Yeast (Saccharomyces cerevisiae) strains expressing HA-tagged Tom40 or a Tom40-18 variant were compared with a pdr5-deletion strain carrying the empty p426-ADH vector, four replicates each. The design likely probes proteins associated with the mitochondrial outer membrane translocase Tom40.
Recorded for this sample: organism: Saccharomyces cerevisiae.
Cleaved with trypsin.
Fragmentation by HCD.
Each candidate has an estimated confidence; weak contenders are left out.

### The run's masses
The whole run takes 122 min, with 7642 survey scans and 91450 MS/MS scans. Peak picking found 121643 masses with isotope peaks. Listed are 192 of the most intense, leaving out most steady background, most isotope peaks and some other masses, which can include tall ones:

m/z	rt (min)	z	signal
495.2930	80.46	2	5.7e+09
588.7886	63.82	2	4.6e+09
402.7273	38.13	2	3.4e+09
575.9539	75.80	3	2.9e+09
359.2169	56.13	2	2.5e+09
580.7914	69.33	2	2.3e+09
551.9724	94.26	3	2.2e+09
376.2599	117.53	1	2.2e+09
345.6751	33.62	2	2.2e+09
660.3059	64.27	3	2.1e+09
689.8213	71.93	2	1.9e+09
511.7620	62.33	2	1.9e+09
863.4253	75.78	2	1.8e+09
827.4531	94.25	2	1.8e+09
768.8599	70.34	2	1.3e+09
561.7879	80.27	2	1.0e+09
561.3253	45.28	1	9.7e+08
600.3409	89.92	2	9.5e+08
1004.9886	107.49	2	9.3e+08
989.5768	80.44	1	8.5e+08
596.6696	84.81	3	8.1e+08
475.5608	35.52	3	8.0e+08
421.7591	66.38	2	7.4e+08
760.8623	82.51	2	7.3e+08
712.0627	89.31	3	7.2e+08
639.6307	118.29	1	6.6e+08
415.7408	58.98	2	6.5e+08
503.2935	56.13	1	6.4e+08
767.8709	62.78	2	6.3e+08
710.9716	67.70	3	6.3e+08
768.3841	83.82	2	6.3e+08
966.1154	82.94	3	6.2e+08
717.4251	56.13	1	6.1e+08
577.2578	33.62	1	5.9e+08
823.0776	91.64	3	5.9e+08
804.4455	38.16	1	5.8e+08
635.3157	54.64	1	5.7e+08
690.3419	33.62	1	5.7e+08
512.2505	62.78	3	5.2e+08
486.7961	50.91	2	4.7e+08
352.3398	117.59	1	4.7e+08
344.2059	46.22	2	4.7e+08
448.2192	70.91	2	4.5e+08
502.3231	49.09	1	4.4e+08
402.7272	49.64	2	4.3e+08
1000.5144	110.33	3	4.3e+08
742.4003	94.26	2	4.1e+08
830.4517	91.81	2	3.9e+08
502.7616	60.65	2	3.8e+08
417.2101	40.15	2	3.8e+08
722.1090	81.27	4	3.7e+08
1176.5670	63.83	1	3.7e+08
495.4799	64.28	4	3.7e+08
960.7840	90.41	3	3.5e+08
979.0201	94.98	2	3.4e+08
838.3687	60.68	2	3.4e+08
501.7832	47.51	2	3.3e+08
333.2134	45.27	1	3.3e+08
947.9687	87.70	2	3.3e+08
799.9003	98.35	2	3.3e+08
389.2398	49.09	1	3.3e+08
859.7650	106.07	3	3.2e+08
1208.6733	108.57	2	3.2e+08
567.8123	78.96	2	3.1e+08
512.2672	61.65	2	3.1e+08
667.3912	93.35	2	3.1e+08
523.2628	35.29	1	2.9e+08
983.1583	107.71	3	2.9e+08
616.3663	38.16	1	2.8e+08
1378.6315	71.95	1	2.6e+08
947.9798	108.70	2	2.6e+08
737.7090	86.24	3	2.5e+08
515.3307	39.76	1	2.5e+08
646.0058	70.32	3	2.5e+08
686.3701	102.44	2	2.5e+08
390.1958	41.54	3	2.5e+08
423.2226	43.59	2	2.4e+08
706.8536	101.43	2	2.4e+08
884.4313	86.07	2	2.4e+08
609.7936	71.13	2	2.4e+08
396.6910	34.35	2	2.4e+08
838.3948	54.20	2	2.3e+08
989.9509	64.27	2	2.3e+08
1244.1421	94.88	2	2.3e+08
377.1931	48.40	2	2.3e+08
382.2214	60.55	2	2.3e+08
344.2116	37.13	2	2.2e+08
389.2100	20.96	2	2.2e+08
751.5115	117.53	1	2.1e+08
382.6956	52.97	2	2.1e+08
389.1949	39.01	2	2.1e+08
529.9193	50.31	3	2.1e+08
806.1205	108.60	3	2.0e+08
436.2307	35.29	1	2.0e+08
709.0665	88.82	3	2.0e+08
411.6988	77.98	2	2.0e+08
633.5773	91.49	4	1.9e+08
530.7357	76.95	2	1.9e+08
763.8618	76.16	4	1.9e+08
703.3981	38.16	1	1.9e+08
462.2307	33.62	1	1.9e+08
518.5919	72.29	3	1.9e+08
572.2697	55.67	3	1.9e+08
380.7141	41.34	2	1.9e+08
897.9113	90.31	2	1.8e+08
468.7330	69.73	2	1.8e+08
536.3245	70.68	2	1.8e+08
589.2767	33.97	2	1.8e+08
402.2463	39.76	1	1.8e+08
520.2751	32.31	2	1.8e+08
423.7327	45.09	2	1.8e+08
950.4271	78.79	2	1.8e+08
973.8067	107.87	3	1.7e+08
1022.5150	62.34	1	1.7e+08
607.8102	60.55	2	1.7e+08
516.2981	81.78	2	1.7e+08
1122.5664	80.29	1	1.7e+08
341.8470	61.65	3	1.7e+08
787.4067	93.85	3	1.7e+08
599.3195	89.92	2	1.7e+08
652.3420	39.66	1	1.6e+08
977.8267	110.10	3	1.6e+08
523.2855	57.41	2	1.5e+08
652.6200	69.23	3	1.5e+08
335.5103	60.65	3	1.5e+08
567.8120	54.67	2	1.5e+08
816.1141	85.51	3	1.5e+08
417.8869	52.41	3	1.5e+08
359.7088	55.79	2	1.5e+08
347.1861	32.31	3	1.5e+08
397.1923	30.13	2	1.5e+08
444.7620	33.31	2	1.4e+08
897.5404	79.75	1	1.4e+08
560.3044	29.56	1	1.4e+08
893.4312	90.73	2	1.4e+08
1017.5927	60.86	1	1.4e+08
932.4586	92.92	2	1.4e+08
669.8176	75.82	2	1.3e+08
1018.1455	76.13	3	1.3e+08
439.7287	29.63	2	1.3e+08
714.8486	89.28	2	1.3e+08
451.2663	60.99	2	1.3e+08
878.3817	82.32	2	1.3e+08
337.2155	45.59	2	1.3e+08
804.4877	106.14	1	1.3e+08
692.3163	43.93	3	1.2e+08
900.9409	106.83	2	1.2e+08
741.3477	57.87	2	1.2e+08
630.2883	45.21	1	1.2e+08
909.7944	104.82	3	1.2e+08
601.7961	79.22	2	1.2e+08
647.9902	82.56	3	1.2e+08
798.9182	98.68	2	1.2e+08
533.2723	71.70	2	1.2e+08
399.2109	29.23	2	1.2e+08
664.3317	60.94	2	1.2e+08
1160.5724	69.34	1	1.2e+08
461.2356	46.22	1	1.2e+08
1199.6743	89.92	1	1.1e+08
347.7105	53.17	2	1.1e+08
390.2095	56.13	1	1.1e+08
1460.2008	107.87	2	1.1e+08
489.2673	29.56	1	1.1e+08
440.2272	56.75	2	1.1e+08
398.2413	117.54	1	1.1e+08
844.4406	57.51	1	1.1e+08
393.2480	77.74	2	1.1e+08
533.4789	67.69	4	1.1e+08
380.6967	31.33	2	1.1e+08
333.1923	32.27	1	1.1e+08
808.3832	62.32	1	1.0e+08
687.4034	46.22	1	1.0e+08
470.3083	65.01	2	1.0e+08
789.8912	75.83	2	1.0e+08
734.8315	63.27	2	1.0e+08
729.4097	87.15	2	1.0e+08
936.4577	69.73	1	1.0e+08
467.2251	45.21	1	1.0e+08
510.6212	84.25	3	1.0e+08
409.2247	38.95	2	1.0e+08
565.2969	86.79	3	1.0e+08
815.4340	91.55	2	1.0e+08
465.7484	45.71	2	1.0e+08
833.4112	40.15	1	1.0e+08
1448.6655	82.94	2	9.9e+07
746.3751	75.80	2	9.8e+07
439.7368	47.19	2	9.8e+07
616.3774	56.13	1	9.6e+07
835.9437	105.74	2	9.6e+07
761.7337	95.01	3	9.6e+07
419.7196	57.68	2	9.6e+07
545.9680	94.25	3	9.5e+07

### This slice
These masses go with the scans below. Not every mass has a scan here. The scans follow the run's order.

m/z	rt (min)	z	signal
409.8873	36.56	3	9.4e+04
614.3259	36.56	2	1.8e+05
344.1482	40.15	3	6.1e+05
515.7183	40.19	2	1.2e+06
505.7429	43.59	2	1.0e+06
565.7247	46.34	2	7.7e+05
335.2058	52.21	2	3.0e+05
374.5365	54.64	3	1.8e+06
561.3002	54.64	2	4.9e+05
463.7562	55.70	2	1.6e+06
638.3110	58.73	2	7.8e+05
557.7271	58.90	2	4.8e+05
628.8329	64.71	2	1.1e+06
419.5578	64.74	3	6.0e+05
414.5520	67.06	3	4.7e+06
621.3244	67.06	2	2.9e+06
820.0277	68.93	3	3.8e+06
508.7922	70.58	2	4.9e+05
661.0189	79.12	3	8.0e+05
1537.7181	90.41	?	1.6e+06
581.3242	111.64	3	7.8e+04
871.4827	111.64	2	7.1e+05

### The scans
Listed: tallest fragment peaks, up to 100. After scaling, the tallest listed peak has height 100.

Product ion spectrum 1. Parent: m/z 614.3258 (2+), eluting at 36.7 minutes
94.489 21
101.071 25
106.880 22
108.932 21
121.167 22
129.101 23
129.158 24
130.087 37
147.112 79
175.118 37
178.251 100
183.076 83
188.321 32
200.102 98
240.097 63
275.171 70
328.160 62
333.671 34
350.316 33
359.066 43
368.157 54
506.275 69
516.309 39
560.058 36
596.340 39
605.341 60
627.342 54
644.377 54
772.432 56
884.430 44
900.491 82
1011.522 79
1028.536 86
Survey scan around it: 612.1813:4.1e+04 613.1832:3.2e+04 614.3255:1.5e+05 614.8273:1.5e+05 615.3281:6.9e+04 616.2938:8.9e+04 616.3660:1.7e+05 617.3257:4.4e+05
Candidate: AQQQQQQLQK (prob. 99%)
Identified fragments: 147.112 y1; 275.171 y2; 516.309 y4; 644.377 y5; 772.432 y6; 900.491 y7; 1028.536 y8; 200.102 b2; 328.160 b3; 129.101 y1-H2O; 130.087 y1-NH3; 627.342 y5-NH3; 1011.522 y8-NH3; 506.275 y8-NH3 2+; 183.076 b2-NH3; 101.071 immonium Q

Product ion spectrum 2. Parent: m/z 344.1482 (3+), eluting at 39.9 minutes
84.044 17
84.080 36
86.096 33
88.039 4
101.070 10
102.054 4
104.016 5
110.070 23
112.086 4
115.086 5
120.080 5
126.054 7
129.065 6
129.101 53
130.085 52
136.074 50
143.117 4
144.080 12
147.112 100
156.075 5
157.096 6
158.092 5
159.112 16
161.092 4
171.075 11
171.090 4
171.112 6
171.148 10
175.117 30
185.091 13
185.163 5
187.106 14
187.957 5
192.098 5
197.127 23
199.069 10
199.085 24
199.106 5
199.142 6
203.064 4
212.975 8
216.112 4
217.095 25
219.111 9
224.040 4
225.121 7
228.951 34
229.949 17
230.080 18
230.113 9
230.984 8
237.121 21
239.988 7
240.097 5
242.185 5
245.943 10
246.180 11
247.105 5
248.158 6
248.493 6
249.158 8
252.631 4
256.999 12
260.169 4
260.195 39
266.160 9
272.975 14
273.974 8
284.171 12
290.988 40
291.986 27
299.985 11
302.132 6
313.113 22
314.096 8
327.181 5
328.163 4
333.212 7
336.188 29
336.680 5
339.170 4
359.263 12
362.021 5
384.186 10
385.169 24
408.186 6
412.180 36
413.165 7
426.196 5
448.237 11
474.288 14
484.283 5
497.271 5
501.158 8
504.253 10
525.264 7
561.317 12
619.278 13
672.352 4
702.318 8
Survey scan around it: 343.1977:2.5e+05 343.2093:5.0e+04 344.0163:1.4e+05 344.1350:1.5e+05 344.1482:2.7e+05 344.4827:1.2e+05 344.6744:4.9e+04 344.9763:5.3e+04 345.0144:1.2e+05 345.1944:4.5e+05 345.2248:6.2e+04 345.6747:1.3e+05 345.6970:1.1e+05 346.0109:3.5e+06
Candidate: TYM[+15.9949]DGYHK (prob. 95%)
Identified fragments: 147.112 y1; 284.171 y2; 504.253 y4; 252.631 y4 2+; 619.278 y5; 129.101 y1-H2O; 130.085 y1-NH3; 266.160 y2-H2O; 702.318 y6-CH4SO; 247.105 b2-H2O; 237.121 a2; 84.080 immonium K-NH3; 88.039 immonium D; 110.070 immonium H; 136.074 immonium Y

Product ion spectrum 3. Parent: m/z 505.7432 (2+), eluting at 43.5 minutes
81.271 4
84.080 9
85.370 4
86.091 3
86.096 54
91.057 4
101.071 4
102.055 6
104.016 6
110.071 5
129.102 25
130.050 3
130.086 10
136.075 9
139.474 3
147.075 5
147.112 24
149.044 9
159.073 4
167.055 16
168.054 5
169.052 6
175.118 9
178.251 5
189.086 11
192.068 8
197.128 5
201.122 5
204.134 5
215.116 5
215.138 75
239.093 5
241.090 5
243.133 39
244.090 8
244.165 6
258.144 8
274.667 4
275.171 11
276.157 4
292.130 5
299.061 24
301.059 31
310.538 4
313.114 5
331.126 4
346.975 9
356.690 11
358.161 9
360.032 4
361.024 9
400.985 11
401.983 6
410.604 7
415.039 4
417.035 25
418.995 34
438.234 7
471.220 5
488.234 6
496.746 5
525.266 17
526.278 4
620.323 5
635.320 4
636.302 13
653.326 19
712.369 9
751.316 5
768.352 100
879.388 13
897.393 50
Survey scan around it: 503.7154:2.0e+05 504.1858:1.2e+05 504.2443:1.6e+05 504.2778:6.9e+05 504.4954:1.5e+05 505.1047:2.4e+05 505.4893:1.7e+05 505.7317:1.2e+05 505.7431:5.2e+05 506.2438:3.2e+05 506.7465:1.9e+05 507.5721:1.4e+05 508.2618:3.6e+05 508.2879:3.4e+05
Candidate: LEDQSYQK (prob. 99%)
Identified fragments: 147.112 y1; 275.171 y2; 438.234 y3; 525.266 y4; 653.326 y5; 768.352 y6; 897.393 y7; 243.133 b2; 358.161 b3; 129.102 y1-H2O; 130.086 y1-NH3; 258.144 y2-NH3; 635.320 y5-H2O; 636.302 y5-NH3; 879.388 y7-H2O; 215.138 a2; 244.090 DQ internal; 292.130 YQ internal; 313.114 DQS-H2O internal; 331.126 DQS internal; 84.080 immonium K-NH3; 86.096 immonium L/I; 101.071 immonium Q; 102.055 immonium E; 136.075 immonium Y

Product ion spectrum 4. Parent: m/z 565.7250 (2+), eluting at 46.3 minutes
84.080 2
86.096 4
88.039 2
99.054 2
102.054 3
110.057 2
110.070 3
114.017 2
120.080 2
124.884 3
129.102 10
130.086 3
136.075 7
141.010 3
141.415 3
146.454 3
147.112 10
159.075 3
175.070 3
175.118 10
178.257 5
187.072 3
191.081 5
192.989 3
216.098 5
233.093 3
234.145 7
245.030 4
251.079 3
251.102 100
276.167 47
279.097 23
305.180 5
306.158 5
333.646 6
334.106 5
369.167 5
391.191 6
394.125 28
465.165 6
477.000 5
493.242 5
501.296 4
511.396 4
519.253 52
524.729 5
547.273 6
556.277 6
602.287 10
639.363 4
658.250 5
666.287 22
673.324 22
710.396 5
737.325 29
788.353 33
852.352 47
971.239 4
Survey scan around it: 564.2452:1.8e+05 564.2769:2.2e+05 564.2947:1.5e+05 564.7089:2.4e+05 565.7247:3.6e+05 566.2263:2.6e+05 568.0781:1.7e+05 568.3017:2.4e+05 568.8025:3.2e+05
Candidate: DYDAM[+15.9949]GADTR (prob. 99%)
Identified fragments: 175.118 y1; 276.167 y2; 391.191 y3; 519.253 y5; 666.287 y6; 333.646 y6 2+; 737.325 y7; 369.167 y7 2+; 852.352 y8; 279.097 b2; 394.125 b3; 465.165 b4; 602.287 y6-CH4SO; 673.324 y7-CH4SO; 788.353 y8-CH4SO; 88.039 a1; 251.102 a2; 159.075 DA-CO internal; 187.072 DA internal; 334.106 DAM[+15.9949] internal; 136.075 immonium Y

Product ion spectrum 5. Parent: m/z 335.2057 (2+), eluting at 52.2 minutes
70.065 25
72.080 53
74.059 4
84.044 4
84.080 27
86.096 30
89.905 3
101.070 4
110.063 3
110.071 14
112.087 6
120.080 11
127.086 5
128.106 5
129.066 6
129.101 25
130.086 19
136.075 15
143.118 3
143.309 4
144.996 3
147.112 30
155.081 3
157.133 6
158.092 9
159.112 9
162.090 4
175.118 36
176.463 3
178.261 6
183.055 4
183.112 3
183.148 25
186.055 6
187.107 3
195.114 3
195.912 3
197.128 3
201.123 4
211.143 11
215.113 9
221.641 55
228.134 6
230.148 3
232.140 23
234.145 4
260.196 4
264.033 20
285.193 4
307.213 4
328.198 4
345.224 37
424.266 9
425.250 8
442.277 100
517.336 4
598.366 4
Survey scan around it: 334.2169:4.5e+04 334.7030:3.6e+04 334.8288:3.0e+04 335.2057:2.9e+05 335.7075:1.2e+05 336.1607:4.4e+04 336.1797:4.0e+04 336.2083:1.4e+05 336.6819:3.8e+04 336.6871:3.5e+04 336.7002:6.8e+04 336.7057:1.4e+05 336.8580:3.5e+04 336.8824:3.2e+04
Candidate: AGVPIGR (prob. 99%)
Identified fragments: 175.118 y1; 232.140 y2; 345.224 y3; 442.277 y4; 221.641 y4 2+; 598.366 y6; 129.066 b2; 228.134 b3; 158.092 y1-NH3; 215.113 y2-NH3; 328.198 y3-NH3; 424.266 y4-H2O; 425.250 y4-NH3; 101.070 a2; 183.148 PI-CO internal; 197.128 VP internal; 211.143 PI internal; 70.065 immonium P; 72.080 immonium V; 86.096 immonium L/I; 112.087 immonium R-NH3

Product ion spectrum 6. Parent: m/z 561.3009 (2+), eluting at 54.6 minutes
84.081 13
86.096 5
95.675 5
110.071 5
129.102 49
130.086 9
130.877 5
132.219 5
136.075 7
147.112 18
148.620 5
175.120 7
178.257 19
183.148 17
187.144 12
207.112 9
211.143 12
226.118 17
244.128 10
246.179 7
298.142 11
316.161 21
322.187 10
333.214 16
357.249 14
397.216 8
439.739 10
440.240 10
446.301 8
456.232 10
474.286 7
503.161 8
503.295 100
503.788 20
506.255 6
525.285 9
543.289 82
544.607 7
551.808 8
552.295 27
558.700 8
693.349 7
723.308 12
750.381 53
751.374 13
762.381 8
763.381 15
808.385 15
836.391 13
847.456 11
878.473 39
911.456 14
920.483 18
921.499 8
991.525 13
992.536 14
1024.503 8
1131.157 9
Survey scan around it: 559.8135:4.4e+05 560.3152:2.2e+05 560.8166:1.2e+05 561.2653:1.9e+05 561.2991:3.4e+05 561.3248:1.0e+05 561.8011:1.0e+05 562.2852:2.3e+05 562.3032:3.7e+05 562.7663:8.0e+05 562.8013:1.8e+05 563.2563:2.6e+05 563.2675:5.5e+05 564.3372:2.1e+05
Candidate: DKKGELEFR (prob. 99%)
Identified fragments: 175.120 y1; 322.187 y2; 693.349 y5; 750.381 y6; 878.473 y7; 439.739 y7 2+; 503.788 y8 2+; 244.128 b2; 226.118 b2-H2O; 552.295 p-H2O 2+; 84.081 immonium K-NH3; 86.096 immonium L/I; 440.240 y7 2+ M+1

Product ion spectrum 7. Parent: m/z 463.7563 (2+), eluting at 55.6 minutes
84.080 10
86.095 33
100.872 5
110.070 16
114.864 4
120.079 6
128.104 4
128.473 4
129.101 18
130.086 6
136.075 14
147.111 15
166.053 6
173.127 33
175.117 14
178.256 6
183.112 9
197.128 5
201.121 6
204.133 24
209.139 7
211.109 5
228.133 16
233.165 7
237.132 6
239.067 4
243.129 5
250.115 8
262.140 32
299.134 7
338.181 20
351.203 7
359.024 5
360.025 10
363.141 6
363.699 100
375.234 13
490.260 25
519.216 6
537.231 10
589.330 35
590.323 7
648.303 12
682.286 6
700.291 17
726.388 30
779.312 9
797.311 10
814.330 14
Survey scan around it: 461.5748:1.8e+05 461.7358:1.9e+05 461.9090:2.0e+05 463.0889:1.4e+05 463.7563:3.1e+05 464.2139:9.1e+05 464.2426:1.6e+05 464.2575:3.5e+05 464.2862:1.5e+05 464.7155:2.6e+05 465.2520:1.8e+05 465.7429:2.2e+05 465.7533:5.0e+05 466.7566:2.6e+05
Candidate: TVHVDLSR (prob. 98%)
Identified fragments: 175.117 y1; 375.234 y3; 490.260 y4; 589.330 y5; 726.388 y6; 363.699 y6 2+; 201.121 b2; 338.181 b3; 183.112 b2-H2O; 173.127 a2; 209.139 VH-CO internal; 237.132 VH internal; 86.095 immonium L/I; 110.070 immonium H

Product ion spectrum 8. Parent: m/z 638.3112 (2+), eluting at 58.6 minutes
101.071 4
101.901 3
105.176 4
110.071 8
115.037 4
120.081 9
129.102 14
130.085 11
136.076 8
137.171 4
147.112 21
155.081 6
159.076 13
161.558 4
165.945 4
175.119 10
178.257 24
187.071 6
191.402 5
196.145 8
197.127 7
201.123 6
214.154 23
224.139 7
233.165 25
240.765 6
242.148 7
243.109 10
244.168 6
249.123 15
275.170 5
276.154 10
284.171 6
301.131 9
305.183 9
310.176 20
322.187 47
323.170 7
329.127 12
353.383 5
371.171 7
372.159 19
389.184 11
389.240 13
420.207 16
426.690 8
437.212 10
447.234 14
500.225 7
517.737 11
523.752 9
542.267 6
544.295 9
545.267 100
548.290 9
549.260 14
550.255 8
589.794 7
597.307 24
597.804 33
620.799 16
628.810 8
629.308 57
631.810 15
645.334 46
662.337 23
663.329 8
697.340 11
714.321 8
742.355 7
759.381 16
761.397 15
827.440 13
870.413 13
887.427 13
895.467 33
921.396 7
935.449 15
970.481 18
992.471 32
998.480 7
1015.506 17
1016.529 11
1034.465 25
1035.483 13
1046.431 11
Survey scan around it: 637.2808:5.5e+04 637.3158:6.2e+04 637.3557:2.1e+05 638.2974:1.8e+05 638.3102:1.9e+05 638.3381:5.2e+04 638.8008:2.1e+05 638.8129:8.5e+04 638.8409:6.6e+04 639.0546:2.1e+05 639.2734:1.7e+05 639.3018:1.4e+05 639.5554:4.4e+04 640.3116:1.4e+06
Candidate: QIM[+15.9949]QNPTHYK (prob. 99%)
Identified fragments: 147.112 y1; 310.176 y2; 447.234 y3; 548.290 y4; 645.334 y5; 323.170 y5 2+; 759.381 y6; 887.427 y7; 1034.465 y8; 517.737 y8 2+; 242.148 b2; 389.184 b3; 129.102 y1-H2O; 130.085 y1-NH3; 742.355 y6-NH3; 870.413 y7-NH3; 224.139 b2-H2O; 371.171 b3-H2O; 372.159 b3-NH3; 500.225 b4-NH3; 101.071 a1; 214.154 a2; 629.308 p-H2O 2+; 110.071 immonium H; 136.076 immonium Y

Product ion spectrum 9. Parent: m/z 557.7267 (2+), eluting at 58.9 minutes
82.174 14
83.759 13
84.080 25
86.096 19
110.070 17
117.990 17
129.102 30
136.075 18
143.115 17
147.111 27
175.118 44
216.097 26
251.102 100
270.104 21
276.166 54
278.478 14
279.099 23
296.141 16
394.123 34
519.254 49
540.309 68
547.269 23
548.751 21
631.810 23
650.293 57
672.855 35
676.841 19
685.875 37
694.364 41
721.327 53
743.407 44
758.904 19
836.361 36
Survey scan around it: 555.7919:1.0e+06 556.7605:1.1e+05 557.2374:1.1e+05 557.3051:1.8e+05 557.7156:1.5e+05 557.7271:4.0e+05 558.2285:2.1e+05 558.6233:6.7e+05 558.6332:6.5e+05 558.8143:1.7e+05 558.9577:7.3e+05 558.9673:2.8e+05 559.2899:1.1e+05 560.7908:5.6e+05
Against scan 4, the neutral mass is about 16.00 Da lighter. Shared peaks include that scan's b2, b3, y1, y2 and y5. Moved by the same mass: scan 4's y6 to 650.293, y7 to 721.327, y8 to 836.361.
Candidate: DYDAMGADTR (prob. 99%)
Identified fragments: 175.118 y1; 276.166 y2; 519.254 y5; 650.293 y6; 721.327 y7; 836.361 y8; 279.099 b2; 394.123 b3; 251.102 a2; 136.075 immonium Y

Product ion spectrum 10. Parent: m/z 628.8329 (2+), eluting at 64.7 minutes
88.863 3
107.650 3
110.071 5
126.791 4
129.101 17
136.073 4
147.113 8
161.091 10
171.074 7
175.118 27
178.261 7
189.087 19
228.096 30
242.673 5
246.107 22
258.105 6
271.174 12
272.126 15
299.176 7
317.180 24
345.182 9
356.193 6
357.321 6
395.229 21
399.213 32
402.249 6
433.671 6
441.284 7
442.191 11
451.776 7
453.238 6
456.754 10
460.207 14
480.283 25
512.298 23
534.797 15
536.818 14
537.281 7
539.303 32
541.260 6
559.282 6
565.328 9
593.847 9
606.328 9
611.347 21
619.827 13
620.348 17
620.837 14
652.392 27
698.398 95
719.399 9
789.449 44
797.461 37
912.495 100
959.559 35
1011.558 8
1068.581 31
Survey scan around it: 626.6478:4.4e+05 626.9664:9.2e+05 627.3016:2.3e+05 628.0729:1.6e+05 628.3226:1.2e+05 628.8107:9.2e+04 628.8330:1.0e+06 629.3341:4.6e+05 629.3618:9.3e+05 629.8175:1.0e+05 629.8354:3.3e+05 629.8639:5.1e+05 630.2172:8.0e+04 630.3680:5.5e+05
Candidate: STGVDVSVISHR (prob. 99%)
Identified fragments: 175.118 y1; 399.213 y3; 512.298 y4; 698.398 y6; 797.461 y7; 912.495 y8; 456.754 y8 2+; 1011.558 y9; 1068.581 y10; 534.797 y10 2+; 189.087 b2; 246.107 b3; 345.182 b4; 460.207 b5; 559.282 b6; 171.074 b2-H2O; 228.096 b3-H2O; 442.191 b5-H2O; 541.260 b6-H2O; 161.091 a2; 619.827 p-H2O 2+; 272.126 GVD internal; 110.071 immonium H

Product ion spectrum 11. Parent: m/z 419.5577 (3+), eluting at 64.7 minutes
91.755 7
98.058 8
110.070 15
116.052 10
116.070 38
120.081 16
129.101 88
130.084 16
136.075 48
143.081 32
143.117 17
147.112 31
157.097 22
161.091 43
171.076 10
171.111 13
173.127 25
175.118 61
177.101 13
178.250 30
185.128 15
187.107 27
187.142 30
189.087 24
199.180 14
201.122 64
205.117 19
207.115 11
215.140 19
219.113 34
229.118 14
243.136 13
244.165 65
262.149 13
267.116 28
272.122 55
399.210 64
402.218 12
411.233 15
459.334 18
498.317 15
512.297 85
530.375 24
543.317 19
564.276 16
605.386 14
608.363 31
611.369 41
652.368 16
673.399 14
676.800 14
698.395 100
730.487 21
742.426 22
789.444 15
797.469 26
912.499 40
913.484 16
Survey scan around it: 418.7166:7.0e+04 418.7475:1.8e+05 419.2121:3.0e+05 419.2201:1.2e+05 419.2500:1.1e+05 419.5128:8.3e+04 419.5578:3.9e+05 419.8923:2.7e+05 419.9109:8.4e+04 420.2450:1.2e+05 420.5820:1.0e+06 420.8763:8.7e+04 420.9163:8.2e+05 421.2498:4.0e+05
Same neutral mass as scan 10, in a different charge state and at about the same time. Shared peaks include scan 10's b2, y1, y3, y4, y6, y7 and y8.
Candidate: STGVDVSVISHR (prob. 99%)
Identified fragments: 175.118 y1; 399.210 y3; 512.297 y4; 611.369 y5; 698.395 y6; 797.469 y7; 912.499 y8; 189.087 b2; 171.076 b2-H2O; 161.091 a2; 110.070 immonium H

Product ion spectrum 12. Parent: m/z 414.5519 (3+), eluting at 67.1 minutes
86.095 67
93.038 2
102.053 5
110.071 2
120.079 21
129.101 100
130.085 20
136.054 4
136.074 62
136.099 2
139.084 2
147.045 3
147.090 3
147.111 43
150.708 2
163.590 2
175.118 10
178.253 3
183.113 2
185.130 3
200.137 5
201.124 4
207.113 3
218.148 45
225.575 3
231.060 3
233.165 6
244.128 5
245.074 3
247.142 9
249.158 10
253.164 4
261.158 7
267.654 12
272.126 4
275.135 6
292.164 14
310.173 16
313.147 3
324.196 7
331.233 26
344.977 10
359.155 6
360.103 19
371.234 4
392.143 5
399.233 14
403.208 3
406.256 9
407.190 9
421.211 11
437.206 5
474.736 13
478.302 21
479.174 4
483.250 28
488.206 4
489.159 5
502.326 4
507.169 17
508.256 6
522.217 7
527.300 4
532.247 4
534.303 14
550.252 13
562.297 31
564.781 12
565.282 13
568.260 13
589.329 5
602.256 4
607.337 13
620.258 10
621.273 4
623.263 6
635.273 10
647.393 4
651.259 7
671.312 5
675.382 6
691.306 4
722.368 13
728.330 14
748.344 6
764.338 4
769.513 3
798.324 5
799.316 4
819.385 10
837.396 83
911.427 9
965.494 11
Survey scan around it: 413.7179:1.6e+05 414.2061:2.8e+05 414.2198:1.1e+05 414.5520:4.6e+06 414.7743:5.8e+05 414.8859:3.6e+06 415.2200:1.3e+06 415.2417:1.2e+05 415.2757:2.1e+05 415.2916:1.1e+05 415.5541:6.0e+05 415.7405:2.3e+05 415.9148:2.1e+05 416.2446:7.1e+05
Candidate: IYKDDEFLAK (prob. 99%)
Identified fragments: 147.111 y1; 218.148 y2; 331.233 y3; 478.302 y4; 607.337 y5; 722.368 y6; 837.396 y7; 965.494 y8; 483.250 y8 2+; 564.781 y9 2+; 764.338 b6; 911.427 b7; 129.101 y1-H2O; 130.085 y1-NH3; 200.137 y2-H2O; 201.124 y2-NH3; 589.329 y5-H2O; 819.385 y7-H2O; 474.736 y8-NH3 2+; 249.158 a2; 231.060 DD internal; 233.165 FL-CO internal; 244.128 KD internal; 245.074 DE internal; 261.158 FL internal; 292.164 YK internal; 359.155 KDD internal; 360.103 DDE internal; 392.143 DEF internal; 407.190 YKD internal; 507.169 DDEF internal; 522.217 YKDD internal; 86.095 immonium L/I; 102.053 immonium E; 120.079 immonium F; 136.074 immonium Y; 565.282 y9 2+ M+1

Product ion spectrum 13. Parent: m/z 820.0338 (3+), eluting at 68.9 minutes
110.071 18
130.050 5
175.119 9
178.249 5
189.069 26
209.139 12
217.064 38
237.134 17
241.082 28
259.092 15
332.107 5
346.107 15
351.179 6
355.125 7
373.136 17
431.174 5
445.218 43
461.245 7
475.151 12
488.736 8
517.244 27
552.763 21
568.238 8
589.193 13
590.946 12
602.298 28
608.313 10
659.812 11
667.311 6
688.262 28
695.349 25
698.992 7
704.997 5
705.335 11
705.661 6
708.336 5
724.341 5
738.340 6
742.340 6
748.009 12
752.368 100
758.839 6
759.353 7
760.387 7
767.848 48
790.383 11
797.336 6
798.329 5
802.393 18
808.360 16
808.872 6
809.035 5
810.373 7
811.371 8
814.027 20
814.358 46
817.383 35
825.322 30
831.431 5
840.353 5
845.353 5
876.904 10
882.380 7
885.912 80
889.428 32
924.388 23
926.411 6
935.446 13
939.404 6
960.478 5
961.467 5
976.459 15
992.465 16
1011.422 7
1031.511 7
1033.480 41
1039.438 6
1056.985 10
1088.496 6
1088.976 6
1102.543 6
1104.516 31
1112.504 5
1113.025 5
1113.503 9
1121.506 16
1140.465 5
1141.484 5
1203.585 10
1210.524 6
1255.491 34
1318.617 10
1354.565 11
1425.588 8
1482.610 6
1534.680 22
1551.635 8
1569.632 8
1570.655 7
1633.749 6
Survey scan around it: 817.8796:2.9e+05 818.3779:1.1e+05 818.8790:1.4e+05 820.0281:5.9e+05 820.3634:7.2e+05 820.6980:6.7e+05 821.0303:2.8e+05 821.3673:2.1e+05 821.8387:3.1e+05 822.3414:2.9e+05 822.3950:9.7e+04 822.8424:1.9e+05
Candidate: SGSGWSSSRGPYESGSGHSS[-18.0106]GLGHR (prob. 30%); SGSGWSSSRGPYESGSGHS[-18.0106]SGLGHR (prob. 5%)
The fragments leave the site open.
Identified fragments (top candidate): 175.119 y1; 608.313 y6; 695.349 y7; 889.428 y9; 445.218 y9 2+; 976.459 y10; 488.736 y10 2+; 1033.480 y11; 517.244 y11 2+; 1425.588 b14; 1482.610 b15; 1569.632 b16; 1551.635 b16-H2O; 814.027 p-H2O 3+; 814.358 p-NH3 3+; 110.071 immonium H

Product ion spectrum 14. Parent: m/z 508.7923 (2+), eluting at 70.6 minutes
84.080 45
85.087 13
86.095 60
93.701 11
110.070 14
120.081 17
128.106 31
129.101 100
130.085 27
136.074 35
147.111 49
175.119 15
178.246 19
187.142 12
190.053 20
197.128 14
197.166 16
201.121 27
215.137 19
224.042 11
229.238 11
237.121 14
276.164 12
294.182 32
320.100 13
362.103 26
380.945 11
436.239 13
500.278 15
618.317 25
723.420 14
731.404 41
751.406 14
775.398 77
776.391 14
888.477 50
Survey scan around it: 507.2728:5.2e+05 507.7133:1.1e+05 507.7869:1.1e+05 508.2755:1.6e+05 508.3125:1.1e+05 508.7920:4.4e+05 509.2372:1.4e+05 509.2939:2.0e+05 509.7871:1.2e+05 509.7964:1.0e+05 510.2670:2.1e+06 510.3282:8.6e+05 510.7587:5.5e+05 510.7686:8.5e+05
Candidate: no reliable match

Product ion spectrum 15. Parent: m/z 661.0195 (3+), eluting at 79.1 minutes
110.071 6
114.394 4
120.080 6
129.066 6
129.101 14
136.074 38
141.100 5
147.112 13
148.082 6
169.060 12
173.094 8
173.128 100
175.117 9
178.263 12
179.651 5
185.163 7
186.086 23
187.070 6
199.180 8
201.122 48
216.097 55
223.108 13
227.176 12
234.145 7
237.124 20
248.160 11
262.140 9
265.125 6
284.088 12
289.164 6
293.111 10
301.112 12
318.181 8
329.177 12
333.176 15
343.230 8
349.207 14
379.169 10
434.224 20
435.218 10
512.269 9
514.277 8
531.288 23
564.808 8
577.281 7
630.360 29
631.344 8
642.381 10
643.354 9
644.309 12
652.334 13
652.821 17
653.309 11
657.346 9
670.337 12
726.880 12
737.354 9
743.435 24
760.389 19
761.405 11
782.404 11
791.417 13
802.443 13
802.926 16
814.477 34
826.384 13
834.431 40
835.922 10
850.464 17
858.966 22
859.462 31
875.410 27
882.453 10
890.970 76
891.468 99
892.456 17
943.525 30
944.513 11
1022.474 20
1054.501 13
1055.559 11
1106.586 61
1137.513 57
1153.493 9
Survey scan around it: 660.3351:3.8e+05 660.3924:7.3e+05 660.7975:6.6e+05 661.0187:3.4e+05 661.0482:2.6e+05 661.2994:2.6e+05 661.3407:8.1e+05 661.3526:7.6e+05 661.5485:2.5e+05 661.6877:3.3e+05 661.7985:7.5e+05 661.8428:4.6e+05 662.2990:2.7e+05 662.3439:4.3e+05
Candidate: TVLSQIFNEKDKNM[+15.9949]AVK (prob. 90%)
Identified fragments: 147.112 y1; 670.337 y11 2+; 726.880 y12 2+; 834.431 y14 2+; 890.970 y15 2+; 201.122 b2; 642.381 b6; 129.101 y1-H2O; 782.404 y13-NH3 2+; 858.966 y15-CH4SO 2+; 882.453 y15-NH3 2+; 512.269 b5-NH3; 173.128 a2; 120.080 immonium F; 859.462 y15-CH4SO 2+ M+1; 891.468 y15 2+ M+1

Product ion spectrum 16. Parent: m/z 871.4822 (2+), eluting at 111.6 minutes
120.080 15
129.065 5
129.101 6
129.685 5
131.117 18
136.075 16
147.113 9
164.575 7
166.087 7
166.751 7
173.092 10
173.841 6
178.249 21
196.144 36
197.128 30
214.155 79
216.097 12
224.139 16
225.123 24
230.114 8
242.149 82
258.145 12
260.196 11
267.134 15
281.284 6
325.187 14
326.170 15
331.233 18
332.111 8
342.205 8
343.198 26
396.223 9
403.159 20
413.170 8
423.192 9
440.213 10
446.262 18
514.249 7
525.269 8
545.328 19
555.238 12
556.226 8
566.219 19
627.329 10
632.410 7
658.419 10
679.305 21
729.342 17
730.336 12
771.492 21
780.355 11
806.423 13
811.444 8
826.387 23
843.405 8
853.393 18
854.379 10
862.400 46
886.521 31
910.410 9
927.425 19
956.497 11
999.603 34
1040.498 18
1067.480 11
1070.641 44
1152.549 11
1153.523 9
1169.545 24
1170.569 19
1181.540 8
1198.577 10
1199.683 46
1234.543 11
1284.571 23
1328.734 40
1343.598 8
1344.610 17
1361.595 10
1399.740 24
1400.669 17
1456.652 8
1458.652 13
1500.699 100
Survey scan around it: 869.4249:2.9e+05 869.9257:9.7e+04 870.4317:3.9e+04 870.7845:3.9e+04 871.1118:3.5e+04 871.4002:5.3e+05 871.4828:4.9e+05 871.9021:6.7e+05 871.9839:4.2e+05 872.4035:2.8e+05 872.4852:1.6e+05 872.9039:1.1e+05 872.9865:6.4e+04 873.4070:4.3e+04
Candidate: QLTEELEQLRAKQR (prob. 90%)
Identified fragments: 658.419 y5; 771.492 y6; 1399.740 y11; 242.149 b2; 343.198 b3; 843.405 b7; 224.139 b2-H2O; 225.123 b2-NH3; 325.187 b3-H2O; 326.170 b3-NH3; 826.387 b7-NH3; 214.155 a2

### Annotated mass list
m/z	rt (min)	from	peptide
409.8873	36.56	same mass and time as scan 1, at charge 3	AQQQQQQLQK
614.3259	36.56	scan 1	AQQQQQQLQK
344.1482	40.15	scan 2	TYM[+15.9949]DGYHK
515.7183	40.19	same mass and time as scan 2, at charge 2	TYM[+15.9949]DGYHK
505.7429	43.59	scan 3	LEDQSYQK
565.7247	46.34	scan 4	DYDAM[+15.9949]GADTR
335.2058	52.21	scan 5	AGVPIGR
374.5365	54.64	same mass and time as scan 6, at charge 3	DKKGELEFR
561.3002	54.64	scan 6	DKKGELEFR
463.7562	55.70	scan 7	TVHVDLSR
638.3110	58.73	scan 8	QIM[+15.9949]QNPTHYK
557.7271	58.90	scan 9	DYDAMGADTR
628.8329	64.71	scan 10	STGVDVSVISHR
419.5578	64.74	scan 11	STGVDVSVISHR
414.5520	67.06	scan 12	IYKDDEFLAK
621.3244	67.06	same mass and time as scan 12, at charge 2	IYKDDEFLAK
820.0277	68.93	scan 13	SGSGWSSSRGPYESGSGHSS[-18.0106]GLGHR (only a guess)
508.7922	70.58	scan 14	unlabelled
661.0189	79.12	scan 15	TVLSQIFNEKDKNM[+15.9949]AVK
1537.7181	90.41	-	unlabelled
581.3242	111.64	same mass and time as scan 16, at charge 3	QLTEELEQLRAKQR
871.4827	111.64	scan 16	QLTEELEQLRAKQR